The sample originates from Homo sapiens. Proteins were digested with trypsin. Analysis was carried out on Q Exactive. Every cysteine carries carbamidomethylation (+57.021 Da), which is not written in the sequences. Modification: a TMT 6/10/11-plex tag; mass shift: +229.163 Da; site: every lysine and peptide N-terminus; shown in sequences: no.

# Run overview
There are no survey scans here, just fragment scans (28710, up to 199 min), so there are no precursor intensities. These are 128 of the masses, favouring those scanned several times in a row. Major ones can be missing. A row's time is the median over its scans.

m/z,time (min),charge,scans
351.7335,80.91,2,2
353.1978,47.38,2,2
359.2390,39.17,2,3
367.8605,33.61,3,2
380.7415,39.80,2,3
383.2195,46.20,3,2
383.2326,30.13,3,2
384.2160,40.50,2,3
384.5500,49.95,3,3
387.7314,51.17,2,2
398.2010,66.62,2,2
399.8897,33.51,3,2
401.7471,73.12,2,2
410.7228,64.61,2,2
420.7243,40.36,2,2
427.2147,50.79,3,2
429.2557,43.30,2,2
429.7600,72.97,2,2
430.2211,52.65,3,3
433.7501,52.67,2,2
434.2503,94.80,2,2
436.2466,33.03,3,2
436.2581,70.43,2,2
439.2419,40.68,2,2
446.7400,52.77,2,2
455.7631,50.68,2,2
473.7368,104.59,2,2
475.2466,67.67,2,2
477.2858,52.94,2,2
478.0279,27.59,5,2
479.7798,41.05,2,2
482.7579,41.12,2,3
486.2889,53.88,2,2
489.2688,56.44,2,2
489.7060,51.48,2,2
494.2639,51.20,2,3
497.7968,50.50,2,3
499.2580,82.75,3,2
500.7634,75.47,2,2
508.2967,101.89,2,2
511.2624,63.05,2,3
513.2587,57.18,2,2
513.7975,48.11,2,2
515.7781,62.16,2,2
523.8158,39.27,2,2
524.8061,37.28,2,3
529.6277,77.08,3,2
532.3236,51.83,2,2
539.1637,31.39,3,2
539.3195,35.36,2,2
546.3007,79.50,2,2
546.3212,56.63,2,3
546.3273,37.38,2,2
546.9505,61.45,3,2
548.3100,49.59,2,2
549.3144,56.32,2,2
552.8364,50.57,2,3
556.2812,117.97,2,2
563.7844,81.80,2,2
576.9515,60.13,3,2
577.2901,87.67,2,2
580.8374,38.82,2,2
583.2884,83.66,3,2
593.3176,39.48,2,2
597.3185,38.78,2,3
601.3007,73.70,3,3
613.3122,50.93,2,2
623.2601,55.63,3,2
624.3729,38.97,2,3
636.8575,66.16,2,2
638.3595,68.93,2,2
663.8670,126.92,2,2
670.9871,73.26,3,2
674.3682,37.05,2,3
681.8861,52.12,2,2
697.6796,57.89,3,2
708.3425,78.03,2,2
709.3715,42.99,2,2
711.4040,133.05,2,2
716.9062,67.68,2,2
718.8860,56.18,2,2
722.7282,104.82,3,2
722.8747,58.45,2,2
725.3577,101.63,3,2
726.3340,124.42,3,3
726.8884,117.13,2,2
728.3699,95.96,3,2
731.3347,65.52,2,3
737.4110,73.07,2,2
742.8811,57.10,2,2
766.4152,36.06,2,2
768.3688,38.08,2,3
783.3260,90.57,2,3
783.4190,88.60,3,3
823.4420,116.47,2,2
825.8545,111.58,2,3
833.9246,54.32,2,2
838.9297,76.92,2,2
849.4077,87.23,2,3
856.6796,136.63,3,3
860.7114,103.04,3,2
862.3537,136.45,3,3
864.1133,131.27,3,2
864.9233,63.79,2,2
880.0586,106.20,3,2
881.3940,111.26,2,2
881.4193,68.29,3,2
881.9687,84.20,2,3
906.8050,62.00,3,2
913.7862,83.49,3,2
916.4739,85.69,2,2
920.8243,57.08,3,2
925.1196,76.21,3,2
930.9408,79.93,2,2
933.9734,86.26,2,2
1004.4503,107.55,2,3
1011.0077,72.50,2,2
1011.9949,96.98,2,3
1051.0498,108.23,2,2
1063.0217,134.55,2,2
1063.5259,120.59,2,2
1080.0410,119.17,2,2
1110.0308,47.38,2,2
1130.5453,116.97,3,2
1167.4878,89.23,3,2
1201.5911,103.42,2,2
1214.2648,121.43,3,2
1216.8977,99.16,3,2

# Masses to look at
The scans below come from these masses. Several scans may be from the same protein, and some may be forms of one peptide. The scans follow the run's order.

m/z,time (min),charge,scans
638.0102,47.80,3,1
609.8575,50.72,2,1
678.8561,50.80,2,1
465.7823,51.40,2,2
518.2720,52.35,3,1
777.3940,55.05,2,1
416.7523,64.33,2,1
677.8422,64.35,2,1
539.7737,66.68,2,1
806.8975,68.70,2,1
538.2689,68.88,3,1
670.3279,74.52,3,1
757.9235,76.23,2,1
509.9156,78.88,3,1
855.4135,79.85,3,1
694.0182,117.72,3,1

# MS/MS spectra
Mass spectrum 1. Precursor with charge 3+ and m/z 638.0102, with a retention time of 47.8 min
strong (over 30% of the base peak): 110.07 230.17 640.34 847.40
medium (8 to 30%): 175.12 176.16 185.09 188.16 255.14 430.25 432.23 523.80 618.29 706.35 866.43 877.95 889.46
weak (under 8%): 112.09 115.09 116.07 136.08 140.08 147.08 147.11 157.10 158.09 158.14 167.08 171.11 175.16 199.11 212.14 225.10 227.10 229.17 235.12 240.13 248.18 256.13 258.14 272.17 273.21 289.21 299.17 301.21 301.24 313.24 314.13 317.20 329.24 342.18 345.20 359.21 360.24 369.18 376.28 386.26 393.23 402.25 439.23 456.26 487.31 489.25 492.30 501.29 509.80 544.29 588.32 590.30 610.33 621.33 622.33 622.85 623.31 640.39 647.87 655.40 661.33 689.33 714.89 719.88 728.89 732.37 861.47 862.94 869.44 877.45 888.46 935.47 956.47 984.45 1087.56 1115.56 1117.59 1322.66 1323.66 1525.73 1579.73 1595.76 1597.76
Fragment ions: 112.09 (imm R-NH3); 158.09 (y1-NH3); 175.12 (y1); 230.17 (intact tag); 255.14 (y2-NH3); 272.17 (y2); 289.21 (a1); 314.13 (int. EPS); 317.20 (b1); 342.18 (y3-NH3); 369.18 (int. PSPS); 432.23 (b2); 439.23 (y4-NH3); 456.26 (y4); 489.25 (b3); 523.80 (b6 2+); 590.30 (a4); 618.29 (b4); 622.33 (y6-H2O); 623.31 (y6-NH3); 640.34 (y6); 647.87 (y10 2+); 655.40 (int. EAKP); 661.33 (a5); 689.33 (b5); 719.88 (b10-H2O 2+); 728.89 (b10 2+); 866.43 (y8)
Peptide: SDGEAKPEPSPSPR
Confidence: secure, 99%

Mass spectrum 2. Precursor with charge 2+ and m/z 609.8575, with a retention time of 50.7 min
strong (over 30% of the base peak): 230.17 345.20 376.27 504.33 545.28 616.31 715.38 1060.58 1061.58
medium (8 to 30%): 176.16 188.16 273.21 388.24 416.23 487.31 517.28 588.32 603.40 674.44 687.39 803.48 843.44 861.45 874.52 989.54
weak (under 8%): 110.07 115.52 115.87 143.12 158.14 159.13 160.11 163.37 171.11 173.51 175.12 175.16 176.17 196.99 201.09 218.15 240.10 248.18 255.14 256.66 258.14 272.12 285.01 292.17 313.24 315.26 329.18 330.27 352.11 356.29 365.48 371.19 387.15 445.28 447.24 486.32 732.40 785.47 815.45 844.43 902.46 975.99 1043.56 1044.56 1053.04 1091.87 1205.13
Fragment ions: 143.12 (int. AV-CO); 171.11 (int. AV); 201.09 (int. AE); 230.17 (intact tag); 272.12 (int. AEA); 345.20 (b1); 371.19 (int. AEAV); 376.27 (y1); 388.24 (a2); 416.23 (b2); 486.32 (y2-H2O); 487.31 (y2-NH3); 504.33 (y2); 517.28 (a3); 545.28 (b3); 588.32 (a4); 603.40 (y3); 616.31 (b4); 674.44 (y4); 687.39 (a5); 715.38 (b5); 785.47 (y5-H2O); 803.48 (y5); 815.45 (a6); 843.44 (b6); 874.52 (y6)
Peptide: DAEAVQK
Confidence: secure, 99%

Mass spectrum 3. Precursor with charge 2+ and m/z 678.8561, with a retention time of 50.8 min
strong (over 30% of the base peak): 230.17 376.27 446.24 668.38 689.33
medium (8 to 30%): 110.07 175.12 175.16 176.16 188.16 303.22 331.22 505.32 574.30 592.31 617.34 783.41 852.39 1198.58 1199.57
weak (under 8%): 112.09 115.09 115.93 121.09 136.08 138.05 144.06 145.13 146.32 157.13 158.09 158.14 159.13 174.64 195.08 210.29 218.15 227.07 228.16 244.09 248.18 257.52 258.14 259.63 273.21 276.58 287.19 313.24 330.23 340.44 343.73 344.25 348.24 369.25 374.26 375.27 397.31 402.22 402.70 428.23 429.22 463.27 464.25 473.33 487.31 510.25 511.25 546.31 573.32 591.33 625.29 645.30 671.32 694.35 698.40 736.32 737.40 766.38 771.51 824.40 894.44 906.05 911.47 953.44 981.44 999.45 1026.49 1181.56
Fragment ions: 136.08 (imm Y); 230.17 (intact tag); 244.09 (int. DQ); 303.22 (a1); 331.22 (b1); 376.27 (y1); 428.23 (b2-H2O); 446.24 (b2); 487.31 (y2-H2O); 505.32 (y2); 546.31 (a3); 574.30 (b3); 668.38 (y3); 671.32 (b4-H2O); 689.33 (b4); 766.38 (y4-NH3); 783.41 (y4); 824.40 (a5); 852.39 (b5); 894.44 (y5-NH3); 911.47 (y5); 953.44 (a6); 981.44 (b6); 1026.49 (y6)
Peptide: TDQN(deam)YEK
Confidence: secure, 99%

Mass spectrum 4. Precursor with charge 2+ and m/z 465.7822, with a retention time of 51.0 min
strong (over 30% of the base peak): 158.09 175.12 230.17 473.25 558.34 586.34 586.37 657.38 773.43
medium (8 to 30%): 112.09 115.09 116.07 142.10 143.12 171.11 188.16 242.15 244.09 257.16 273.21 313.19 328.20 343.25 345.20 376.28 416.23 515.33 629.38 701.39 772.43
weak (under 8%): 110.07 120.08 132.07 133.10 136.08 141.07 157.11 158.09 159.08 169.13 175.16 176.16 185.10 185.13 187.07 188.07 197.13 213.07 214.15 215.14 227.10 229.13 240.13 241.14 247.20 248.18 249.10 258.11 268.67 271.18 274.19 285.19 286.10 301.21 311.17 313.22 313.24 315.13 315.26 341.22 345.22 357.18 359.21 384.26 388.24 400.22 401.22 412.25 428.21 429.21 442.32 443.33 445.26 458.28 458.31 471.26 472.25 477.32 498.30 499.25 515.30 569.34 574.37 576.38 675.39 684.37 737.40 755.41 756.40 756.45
Fragment ions: 112.09 (imm R-NH3); 143.12 (int. GL-CO); 157.11 (y1-H2O); 158.09 (y1-NH3); 171.11 (int. GL); 175.12 (y1); 185.13 (int. LA); 230.17 (intact tag); 242.15 (int. AGL); 257.16 (y2-NH3); 274.19 (y2); 313.19 (int. AGLA); 328.20 (y3-NH3); 341.22 (int. GLAV); 345.20 (b1); 345.22 (y3); 388.24 (a2); 416.23 (b2); 445.26 (a3); 458.31 (y4); 473.25 (b3); 498.30 (y5-NH3); 515.33 (y5); 558.34 (a4); 569.34 (y6-NH3); 586.34 (b4); 586.37 (y6); 629.38 (a5); 657.38 (b5)
Peptide: DAGLAVR
Confidence: secure, 99%

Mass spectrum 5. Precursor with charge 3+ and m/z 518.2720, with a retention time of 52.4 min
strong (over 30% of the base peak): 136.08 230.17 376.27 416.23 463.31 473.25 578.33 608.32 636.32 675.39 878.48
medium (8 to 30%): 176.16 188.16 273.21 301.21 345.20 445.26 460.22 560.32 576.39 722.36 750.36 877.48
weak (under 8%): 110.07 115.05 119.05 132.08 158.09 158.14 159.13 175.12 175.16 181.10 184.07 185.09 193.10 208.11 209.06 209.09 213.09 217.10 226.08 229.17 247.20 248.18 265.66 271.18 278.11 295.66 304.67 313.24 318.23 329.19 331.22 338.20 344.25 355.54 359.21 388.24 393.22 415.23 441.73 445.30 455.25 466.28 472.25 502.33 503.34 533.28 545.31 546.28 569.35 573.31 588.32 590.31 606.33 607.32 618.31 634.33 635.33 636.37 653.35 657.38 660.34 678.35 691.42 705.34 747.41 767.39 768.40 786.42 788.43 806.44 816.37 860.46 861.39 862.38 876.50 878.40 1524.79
Fragment ions: 136.08 (imm Y); 185.09 (int. PD-CO); 213.09 (int. PD); 230.17 (intact tag); 273.21 (a1); 278.11 (int. YN); 301.21 (b1); 329.19 (y4-H2O 2+); 338.20 (y4 2+); 376.27 (y1); 388.24 (a2); 393.22 (y5-H2O 2+); 416.23 (b2); 445.26 (a3); 445.30 (y2-H2O); 455.25 (b3-H2O); 463.31 (y2); 473.25 (b3); 560.32 (y3-H2O); 578.33 (y3); 608.32 (a4); 618.31 (b4-H2O); 636.32 (b4); 657.38 (y4-H2O); 675.39 (y4); 722.36 (a5); 750.36 (b5); 786.42 (y5-NH3); 861.39 (b6-NH3)
Peptide: ADGYNQPDSK
Confidence: secure, 99%

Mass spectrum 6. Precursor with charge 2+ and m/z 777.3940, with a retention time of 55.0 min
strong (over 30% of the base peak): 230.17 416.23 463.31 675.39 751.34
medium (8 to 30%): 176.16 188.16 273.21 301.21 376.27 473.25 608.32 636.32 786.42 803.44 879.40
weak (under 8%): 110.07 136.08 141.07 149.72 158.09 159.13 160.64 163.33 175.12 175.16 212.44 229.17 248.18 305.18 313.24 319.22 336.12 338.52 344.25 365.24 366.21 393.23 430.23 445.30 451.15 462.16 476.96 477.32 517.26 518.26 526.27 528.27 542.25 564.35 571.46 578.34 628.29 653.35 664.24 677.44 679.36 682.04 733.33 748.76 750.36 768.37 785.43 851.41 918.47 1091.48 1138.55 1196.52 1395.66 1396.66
Relative to scan 5, the neutral mass is about 0.98 Da heavier. The peaks in common include that scan's b1, b2, b3, b4, y1, y2, y3 and y4. Shifted by that mass: scan 5's b5 to 751.34.
Fragment ions: 136.08 (imm Y); 230.17 (intact tag); 273.21 (a1); 301.21 (b1); 336.12 (int. DGY); 376.27 (y1); 416.23 (b2); 445.30 (y2-H2O); 451.15 (int. DGYN(deam)); 463.31 (y2); 473.25 (b3); 578.34 (y3); 608.32 (a4); 636.32 (b4); 675.39 (y4); 733.33 (b5-H2O); 751.34 (b5); 785.43 (y5-H2O); 786.42 (y5-NH3); 803.44 (y5); 851.41 (a6); 879.40 (b6); 918.47 (y6); 1091.48 (b8); 1138.55 (y8)
Peptide: ADGYN(deam)QPDSK
Confidence: secure, 99%

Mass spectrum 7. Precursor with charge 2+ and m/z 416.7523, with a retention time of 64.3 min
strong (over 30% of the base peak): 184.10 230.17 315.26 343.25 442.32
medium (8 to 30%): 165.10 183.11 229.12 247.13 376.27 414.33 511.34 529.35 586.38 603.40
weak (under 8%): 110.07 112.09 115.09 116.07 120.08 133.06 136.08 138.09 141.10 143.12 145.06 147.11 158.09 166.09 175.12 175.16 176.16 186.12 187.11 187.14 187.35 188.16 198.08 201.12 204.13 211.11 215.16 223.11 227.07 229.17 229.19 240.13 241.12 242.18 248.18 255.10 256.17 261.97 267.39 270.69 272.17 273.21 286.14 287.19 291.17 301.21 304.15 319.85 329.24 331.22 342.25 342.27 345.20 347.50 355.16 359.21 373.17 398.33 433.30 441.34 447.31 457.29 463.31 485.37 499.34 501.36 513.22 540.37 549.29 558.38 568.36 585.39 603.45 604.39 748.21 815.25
Fragment ions: no assignments
Peptide: unidentified

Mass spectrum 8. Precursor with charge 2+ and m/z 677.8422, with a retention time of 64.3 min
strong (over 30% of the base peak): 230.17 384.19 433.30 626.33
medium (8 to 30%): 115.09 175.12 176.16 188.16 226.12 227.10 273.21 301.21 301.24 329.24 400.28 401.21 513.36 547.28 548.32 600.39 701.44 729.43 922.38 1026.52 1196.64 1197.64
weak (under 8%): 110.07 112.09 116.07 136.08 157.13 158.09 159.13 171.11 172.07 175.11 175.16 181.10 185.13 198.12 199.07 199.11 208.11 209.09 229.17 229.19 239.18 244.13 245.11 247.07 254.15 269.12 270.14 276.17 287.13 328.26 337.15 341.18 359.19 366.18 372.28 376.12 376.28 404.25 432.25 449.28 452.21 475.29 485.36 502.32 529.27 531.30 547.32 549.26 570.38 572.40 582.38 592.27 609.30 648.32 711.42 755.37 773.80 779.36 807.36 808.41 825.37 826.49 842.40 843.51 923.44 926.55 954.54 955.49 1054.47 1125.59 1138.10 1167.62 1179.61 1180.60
Fragment ions: 230.17 (intact tag); 273.21 (a1); 301.21 (b1); 376.12 (int. MDE); 376.28 (y1); 404.25 (a2); 432.25 (b2); 433.30 (y2); 531.30 (y3-NH3); 547.28 (b3); 548.32 (y3); 779.36 (a5); 807.36 (b5); 808.41 (y5); 922.38 (b6); 923.44 (y6); 1054.47 (y7)
Peptide: AMDEMN(deam)GK
Confidence: secure, 99%

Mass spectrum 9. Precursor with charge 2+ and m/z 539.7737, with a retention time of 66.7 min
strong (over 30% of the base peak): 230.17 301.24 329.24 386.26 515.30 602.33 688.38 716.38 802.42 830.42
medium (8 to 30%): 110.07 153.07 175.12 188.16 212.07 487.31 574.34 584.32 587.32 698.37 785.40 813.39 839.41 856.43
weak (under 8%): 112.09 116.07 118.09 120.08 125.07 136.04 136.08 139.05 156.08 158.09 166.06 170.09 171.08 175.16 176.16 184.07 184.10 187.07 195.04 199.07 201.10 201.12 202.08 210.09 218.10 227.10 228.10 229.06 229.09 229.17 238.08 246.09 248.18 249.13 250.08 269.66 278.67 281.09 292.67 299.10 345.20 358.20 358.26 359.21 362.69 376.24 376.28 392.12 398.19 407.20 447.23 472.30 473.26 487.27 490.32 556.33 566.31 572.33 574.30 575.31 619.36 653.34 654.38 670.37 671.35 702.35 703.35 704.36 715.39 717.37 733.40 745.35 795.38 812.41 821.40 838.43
Fragment ions: 118.09 (y1); 184.07 (int. SN-H2O); 187.07 (int. GE); 201.10 (int. NN-CO); 202.08 (int. SN); 218.10 (int. NM-CO); 229.09 (int. NN); 230.17 (intact tag); 246.09 (int. NM); 249.13 (y2); 301.24 (a1); 329.24 (b1); 358.26 (a2); 386.26 (b2); 487.31 (a3); 515.30 (b3); 574.34 (a4); 584.32 (b4-H2O); 602.33 (b4); 688.38 (a5); 698.37 (b5-H2O); 716.38 (b5); 802.42 (a6); 812.41 (b6-H2O); 813.39 (b6-NH3); 830.42 (b6)
Peptide: VGESNNMV
Confidence: secure, 99%

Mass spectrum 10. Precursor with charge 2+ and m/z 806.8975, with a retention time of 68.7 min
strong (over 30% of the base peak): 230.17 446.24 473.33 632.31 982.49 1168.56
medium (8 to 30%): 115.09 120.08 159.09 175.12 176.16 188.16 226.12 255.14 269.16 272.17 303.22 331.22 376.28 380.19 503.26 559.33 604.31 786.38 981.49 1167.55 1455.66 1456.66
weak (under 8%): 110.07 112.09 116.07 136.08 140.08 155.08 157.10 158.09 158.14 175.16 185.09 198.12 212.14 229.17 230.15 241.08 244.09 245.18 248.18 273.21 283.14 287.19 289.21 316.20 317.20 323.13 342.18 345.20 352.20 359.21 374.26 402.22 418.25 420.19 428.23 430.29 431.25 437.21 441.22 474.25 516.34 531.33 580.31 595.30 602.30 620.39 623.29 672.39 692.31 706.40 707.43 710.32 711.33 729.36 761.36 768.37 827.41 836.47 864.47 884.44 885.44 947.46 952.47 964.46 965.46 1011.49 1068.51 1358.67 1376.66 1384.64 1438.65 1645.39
Fragment ions: 112.09 (imm R-NH3); 158.09 (y1-NH3); 159.09 (imm W); 175.12 (y1); 230.17 (intact tag); 255.14 (y2-NH3); 272.17 (y2); 283.14 (int. GPQ); 303.22 (a1); 331.22 (b1); 342.18 (y3-NH3); 380.19 (int. PGPQ); 418.25 (a2); 428.23 (b2-H2O); 437.21 (int. PGPQG); 446.24 (b2); 503.26 (b3); 602.30 (y5); 604.31 (a4); 623.29 (int. PGPQGW); 632.31 (b4); 729.36 (b5); 768.37 (b6-H2O); 786.38 (b6); 827.41 (y7); 884.44 (y8); 964.46 (y9-NH3); 981.49 (y9); 1011.49 (b8); 1068.51 (b9); 1167.55 (y11)
Peptide: TDGEPGPQGWSPR
Confidence: secure, 99%

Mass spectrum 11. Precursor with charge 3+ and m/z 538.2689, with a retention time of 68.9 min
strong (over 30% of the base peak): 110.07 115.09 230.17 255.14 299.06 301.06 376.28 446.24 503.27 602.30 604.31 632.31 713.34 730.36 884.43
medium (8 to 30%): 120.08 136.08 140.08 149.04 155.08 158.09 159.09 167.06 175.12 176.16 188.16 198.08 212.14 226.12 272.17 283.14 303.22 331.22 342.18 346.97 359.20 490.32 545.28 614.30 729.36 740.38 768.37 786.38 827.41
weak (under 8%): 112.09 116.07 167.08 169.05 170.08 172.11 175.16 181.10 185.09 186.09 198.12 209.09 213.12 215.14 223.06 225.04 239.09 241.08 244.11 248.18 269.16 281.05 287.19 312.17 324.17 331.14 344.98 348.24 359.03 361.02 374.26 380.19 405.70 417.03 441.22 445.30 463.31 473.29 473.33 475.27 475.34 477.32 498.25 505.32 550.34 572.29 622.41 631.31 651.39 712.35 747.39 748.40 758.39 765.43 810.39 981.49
Same neutral mass as scan 10, in a different charge state and at about the same time. The peaks in common include scan 10's b5, b6, y1, y2, y5, y7, y8 and y9.
Fragment ions: 112.09 (imm R-NH3); 155.08 (int. PG); 158.09 (y1-NH3); 159.09 (imm W); 167.08 (int. SP-H2O); 175.12 (y1); 185.09 (int. SP); 186.09 (int. QG); 198.12 (int. PQ-CO); 226.12 (int. PQ); 230.17 (intact tag); 244.11 (int. GW); 255.14 (y2-NH3); 272.17 (y2); 283.14 (int. GPQ); 303.22 (a1); 331.14 (int. GWS); 331.22 (b1); 342.18 (y3-NH3); 359.20 (y3); 380.19 (int. PGPQ); 405.70 (y7-NH3 2+); 446.24 (b2); 475.27 (a3); 503.27 (b3); 545.28 (y4); 602.30 (y5); 604.31 (a4); 614.30 (b4-H2O); 632.31 (b4); 712.35 (y6-H2O); 713.34 (y6-NH3); 729.36 (b5); 730.36 (y6); 758.39 (a6); 768.37 (b6-H2O); 786.38 (b6); 810.39 (y7-NH3); 827.41 (y7); 884.43 (y8); 981.49 (y9)
Peptide: TDGEPGPQGWSPR
Confidence: secure, 99%

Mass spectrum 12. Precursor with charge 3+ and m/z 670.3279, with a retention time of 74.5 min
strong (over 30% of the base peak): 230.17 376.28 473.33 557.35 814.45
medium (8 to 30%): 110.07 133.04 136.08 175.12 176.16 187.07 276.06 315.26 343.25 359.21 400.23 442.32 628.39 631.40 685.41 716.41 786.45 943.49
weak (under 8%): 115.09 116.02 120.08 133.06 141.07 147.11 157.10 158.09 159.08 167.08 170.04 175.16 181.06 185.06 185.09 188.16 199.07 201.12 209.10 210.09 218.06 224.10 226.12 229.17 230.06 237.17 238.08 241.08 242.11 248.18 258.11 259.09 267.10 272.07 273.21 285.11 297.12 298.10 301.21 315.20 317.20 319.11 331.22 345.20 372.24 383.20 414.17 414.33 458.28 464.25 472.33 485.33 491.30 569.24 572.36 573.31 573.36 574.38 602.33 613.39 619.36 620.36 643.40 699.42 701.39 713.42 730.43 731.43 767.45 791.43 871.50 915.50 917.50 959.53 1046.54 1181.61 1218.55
Fragment ions: 133.04 (imm C(cam)); 141.07 (int. GT-H2O); 159.08 (int. GT); 187.07 (int. DA); 218.06 (int. CG); 230.17 (intact tag); 237.17 (y2 2+); 241.08 (int. EE-H2O); 258.11 (int. AGE); 259.09 (int. EE); 276.06 (int. CD); 315.26 (a1); 319.11 (int. CGT); 343.25 (b1); 376.28 (y1); 414.33 (a2); 442.32 (b2); 473.33 (y2); 557.35 (b3); 574.38 (y3); 613.39 (y4-H2O); 628.39 (b4); 631.40 (y4); 685.41 (b5); 786.45 (a6); 791.43 (y5); 814.45 (b6); 915.50 (a7); 943.49 (b7); 1218.55 (b9)
Peptide: LVDAGEECDCGTPK
Confidence: secure, 99%

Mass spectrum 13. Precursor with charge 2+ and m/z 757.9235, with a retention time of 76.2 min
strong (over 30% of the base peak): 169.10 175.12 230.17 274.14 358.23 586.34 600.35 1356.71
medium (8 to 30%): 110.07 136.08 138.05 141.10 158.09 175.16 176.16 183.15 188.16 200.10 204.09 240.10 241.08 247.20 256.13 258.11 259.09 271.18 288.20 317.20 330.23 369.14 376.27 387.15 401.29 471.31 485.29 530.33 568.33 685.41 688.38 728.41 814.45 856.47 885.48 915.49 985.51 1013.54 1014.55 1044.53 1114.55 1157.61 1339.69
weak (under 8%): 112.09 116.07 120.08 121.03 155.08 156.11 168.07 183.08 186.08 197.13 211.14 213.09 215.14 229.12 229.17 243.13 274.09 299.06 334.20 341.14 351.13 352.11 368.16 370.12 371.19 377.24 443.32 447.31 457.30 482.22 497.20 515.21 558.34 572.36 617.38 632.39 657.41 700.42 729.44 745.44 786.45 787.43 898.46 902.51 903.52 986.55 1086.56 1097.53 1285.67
Fragment ions: 112.09 (imm R-NH3); 158.09 (y1-NH3); 175.12 (y1); 230.17 (intact tag); 271.18 (y2-NH3); 288.20 (y2); 330.23 (a1); 358.23 (b1); 369.14 (int. QEE-H2O); 371.19 (int. LEQ); 387.15 (int. QEE); 401.29 (y3); 443.32 (a2); 471.31 (b2); 515.21 (int. EQQE); 530.33 (y4); 572.36 (a3); 600.35 (b3); 700.42 (a4); 728.41 (b4); 787.43 (y6); 856.47 (b5); 898.46 (y7-NH3); 915.49 (y7); 985.51 (b6); 1044.53 (y8); 1086.56 (a7); 1097.53 (b7-NH3); 1114.55 (b7); 1157.61 (y9)
Peptide: QLEQQEEILR
Confidence: secure, 99%

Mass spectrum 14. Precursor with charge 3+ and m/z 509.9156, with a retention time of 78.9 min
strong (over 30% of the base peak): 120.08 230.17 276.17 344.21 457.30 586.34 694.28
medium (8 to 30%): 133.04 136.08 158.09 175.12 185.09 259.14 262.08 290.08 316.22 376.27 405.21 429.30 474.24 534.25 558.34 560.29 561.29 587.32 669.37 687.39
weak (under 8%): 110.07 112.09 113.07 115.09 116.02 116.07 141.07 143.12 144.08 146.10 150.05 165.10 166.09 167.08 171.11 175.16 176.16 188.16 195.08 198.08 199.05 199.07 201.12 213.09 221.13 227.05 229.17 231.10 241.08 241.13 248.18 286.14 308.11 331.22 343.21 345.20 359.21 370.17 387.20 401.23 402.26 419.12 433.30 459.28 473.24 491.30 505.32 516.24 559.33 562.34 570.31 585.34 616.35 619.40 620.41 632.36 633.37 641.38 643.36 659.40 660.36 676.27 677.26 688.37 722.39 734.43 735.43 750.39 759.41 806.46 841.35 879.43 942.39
Fragment ions: 112.09 (imm R-NH3); 120.08 (imm F); 133.04 (imm C(cam)); 158.09 (y1-NH3); 175.12 (y1); 213.09 (int. ET-H2O); 230.17 (intact tag); 231.10 (int. ET); 259.14 (y2-NH3); 262.08 (int. CE-CO); 276.17 (y2); 290.08 (int. CE); 308.11 (int. FC); 316.22 (a1); 344.21 (b1); 387.20 (y3-H2O); 405.21 (y3); 419.12 (int. CEE); 429.30 (a2); 457.30 (b2); 516.24 (y4-H2O); 534.25 (y4); 558.34 (a3); 586.34 (b3); 659.40 (a4); 669.37 (b4-H2O); 676.27 (y5-H2O); 677.26 (y5-NH3); 687.39 (b4); 694.28 (y5); 841.35 (y6); 942.39 (y7)
Peptide: NLETFCEETR
Confidence: secure, 99%

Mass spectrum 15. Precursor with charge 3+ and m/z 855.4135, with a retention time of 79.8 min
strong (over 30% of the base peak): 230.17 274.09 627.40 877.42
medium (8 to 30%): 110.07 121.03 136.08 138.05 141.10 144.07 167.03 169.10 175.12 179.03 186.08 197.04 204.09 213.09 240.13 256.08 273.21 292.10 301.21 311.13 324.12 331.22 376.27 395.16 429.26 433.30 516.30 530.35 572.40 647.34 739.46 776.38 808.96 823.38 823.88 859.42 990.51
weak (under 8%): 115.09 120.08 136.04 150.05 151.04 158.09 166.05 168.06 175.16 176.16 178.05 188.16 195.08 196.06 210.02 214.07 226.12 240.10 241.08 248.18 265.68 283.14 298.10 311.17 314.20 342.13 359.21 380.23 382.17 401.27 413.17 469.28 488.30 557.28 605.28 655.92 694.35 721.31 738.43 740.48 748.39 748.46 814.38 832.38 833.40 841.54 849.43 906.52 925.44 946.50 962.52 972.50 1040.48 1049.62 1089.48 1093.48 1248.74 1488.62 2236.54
Fragment ions: 138.05 (HexNAc fragment); 144.07 (HexNAc fragment); 168.06 (HexNAc-2H2O); 186.08 (HexNAc-H2O); 204.09 (HexNAc); 230.17 (intact tag); 265.68 (y3 2+); 273.21 (a1); 274.09 (NeuAc-H2O); 292.10 (NeuAc); 301.21 (b1); 314.20 (y4 2+); 376.27 (y1); 401.27 (a2); 429.26 (b2); 433.30 (y2); 488.30 (a3); 516.30 (b3); 530.35 (y3); 627.40 (y4); 647.34 (b4); 740.48 (y5); 748.39 (a5); 776.38 (b5); 808.96 (Y0 2+); 849.43 (a6); 859.42 (b6-H2O); 877.42 (b6); 962.52 (a7); 972.50 (b7-H2O); 990.51 (b7)
Peptide: AQSMETLPPGK + O-linked sugar of composition HexNAc1Hex1NeuAc2 (+947.323 Da) (site open)
Confidence: probable, 90%

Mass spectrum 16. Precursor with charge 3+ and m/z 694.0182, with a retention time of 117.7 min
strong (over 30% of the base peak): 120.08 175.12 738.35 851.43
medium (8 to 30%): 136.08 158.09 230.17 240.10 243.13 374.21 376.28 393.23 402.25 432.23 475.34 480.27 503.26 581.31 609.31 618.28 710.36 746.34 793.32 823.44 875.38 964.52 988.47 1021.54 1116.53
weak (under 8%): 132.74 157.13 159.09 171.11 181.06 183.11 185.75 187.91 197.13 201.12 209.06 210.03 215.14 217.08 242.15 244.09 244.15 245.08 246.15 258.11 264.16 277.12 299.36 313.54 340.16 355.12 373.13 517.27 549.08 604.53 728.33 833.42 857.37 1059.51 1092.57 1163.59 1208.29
Fragment ions: 136.08 (imm Y); 158.09 (y1-NH3); 171.11 (int. IG); 175.12 (y1); 215.14 (int. EL-CO); 217.08 (int. SE); 230.17 (intact tag); 240.10 (int. EQ-H2O); 242.15 (int. IGA); 243.13 (int. EL); 244.09 (int. QD); 245.08 (int. DE); 246.15 (y2); 258.11 (int. EQ); 355.12 (int. EQD-H2O); 373.13 (int. EQD); 374.21 (y3); 393.23 (b1); 480.27 (b2); 503.26 (y4); 581.31 (a3); 609.31 (b3); 618.28 (y5); 710.36 (a4); 728.33 (y6-H2O); 738.35 (b4); 746.34 (y6); 823.44 (a5); 833.42 (b5-H2O); 851.43 (b5); 857.37 (y7-H2O); 875.38 (y7); 964.52 (b6); 988.47 (y8); 1021.54 (b7); 1059.51 (y9); 1092.57 (b8); 1116.53 (y10)
Peptide: YSEELIGALEQDEQAR
Confidence: secure, 99%

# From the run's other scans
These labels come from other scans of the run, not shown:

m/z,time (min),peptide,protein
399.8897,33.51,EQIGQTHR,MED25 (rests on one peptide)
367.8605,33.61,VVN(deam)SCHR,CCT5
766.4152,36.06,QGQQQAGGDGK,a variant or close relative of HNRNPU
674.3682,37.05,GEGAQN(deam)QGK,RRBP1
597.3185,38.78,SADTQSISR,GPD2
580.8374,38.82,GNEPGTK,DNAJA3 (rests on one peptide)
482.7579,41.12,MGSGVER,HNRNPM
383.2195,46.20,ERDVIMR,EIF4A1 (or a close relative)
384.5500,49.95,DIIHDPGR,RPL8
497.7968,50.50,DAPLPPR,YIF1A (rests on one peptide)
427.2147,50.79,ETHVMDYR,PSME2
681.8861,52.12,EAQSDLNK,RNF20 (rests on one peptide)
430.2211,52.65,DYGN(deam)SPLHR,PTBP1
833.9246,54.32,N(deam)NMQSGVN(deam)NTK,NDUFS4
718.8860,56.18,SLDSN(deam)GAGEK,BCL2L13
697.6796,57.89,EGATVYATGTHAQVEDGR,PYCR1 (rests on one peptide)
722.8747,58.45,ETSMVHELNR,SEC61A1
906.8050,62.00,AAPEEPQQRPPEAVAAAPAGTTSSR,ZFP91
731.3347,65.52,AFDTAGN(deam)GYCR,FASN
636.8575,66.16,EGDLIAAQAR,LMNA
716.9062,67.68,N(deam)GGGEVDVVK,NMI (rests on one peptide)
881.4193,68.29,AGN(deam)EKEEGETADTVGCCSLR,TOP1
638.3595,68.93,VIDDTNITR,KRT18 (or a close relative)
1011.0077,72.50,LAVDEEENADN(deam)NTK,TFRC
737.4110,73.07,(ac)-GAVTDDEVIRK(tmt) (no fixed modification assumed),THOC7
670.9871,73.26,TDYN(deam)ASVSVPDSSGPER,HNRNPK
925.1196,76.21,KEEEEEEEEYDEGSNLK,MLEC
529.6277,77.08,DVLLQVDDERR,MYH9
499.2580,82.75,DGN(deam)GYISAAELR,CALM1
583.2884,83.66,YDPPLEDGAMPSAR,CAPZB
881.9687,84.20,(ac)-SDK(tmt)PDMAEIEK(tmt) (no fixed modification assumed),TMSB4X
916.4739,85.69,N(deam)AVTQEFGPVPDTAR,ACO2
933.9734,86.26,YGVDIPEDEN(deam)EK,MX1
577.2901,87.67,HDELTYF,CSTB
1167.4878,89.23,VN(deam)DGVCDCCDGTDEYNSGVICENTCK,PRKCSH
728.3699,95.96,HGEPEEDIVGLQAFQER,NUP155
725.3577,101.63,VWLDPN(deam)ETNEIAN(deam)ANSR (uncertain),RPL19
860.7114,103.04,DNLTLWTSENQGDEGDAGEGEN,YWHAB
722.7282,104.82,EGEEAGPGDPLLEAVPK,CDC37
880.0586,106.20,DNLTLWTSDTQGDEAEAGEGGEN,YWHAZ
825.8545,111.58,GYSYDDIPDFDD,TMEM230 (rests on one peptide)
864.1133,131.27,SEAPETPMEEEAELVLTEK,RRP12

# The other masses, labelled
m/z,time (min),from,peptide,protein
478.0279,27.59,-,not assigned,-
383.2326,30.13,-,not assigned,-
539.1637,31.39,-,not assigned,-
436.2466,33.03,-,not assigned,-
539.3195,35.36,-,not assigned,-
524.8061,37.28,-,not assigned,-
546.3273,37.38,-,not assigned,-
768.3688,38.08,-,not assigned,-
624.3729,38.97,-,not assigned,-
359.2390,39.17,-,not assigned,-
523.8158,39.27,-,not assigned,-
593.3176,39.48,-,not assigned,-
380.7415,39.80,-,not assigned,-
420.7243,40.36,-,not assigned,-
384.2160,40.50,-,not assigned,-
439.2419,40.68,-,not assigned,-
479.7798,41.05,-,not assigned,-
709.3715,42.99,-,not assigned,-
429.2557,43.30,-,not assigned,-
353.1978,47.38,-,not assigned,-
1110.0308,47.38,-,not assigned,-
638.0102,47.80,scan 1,SDGEAKPEPSPSPR,DNMT1
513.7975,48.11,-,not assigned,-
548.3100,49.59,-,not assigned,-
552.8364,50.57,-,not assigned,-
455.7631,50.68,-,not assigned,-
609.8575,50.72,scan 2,DAEAVQK,TOMM20
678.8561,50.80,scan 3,TDQN(deam)YEK,LARS1
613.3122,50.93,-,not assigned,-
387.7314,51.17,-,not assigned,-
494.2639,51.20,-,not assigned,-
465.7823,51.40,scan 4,DAGLAVR,ATIC
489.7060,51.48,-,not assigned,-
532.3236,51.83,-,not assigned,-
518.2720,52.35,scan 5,ADGYNQPDSK,HNRNPR (or a close relative)
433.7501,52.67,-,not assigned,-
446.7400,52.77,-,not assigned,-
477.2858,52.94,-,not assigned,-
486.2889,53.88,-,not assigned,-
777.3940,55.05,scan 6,ADGYN(deam)QPDSK,HNRNPR (or a close relative)
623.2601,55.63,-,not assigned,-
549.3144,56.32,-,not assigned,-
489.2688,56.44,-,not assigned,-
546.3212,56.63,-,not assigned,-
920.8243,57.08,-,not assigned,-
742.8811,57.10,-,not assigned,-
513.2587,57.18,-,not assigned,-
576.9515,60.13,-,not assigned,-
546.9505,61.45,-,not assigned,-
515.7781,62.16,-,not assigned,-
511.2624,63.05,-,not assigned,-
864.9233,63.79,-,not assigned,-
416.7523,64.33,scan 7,not assigned,-
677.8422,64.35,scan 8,AMDEMN(deam)GK,HNRNPR
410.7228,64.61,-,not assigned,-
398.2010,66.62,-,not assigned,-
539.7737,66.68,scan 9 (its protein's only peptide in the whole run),VGESNNMV,GOLT1B (rests on one peptide)
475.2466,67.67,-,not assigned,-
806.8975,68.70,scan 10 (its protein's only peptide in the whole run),TDGEPGPQGWSPR,DCTPP1 (rests on one peptide)
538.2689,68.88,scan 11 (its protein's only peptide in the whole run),TDGEPGPQGWSPR,DCTPP1 (rests on one peptide)
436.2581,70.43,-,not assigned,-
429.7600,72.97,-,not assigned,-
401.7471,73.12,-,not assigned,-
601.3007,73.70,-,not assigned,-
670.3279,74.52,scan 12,LVDAGEECDCGTPK,ADAM9
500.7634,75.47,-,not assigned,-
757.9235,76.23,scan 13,QLEQQEEILR,ERLEC1
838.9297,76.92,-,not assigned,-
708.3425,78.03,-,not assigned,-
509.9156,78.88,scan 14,NLETFCEETR,LARS1
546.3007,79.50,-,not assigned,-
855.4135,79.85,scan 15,"AQSMETLPPGK plus O-linked sugar of composition HexNAc1Hex1NeuAc2 (+947.323 Da), site not determined",GALNT2
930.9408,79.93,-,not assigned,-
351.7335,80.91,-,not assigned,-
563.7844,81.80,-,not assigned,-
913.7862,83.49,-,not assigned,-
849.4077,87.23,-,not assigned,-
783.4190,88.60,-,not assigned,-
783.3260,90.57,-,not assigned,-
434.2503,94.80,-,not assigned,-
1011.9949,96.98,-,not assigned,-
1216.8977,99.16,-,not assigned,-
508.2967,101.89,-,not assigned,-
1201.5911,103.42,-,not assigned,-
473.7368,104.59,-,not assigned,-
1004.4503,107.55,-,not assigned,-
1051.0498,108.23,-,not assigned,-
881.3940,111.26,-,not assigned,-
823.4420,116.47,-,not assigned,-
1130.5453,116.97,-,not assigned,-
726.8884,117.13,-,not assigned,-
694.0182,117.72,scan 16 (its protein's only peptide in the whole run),YSEELIGALEQDEQAR,PLXNA2 (rests on one peptide)
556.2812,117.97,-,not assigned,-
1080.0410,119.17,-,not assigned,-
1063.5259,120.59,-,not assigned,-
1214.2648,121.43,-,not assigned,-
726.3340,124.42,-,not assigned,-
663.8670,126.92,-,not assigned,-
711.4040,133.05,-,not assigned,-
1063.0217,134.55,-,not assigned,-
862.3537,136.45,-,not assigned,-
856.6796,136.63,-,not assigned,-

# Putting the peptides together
- Scans 3 and 14: 2 peptides of Leucine--tRNA ligase, cytoplasmic (LARS1, Q9P2J5). These scans cover residues 549-558 and 808-814 of its 1176 residues.
- Scans 5, 6 and 8: 2 peptides of Heterogeneous nuclear ribonucleoprotein R (HNRNPR, O43390). These scans cover residues 390-397 and 575-584 of its 633 residues. 1 of the peptides could also come from a close relative.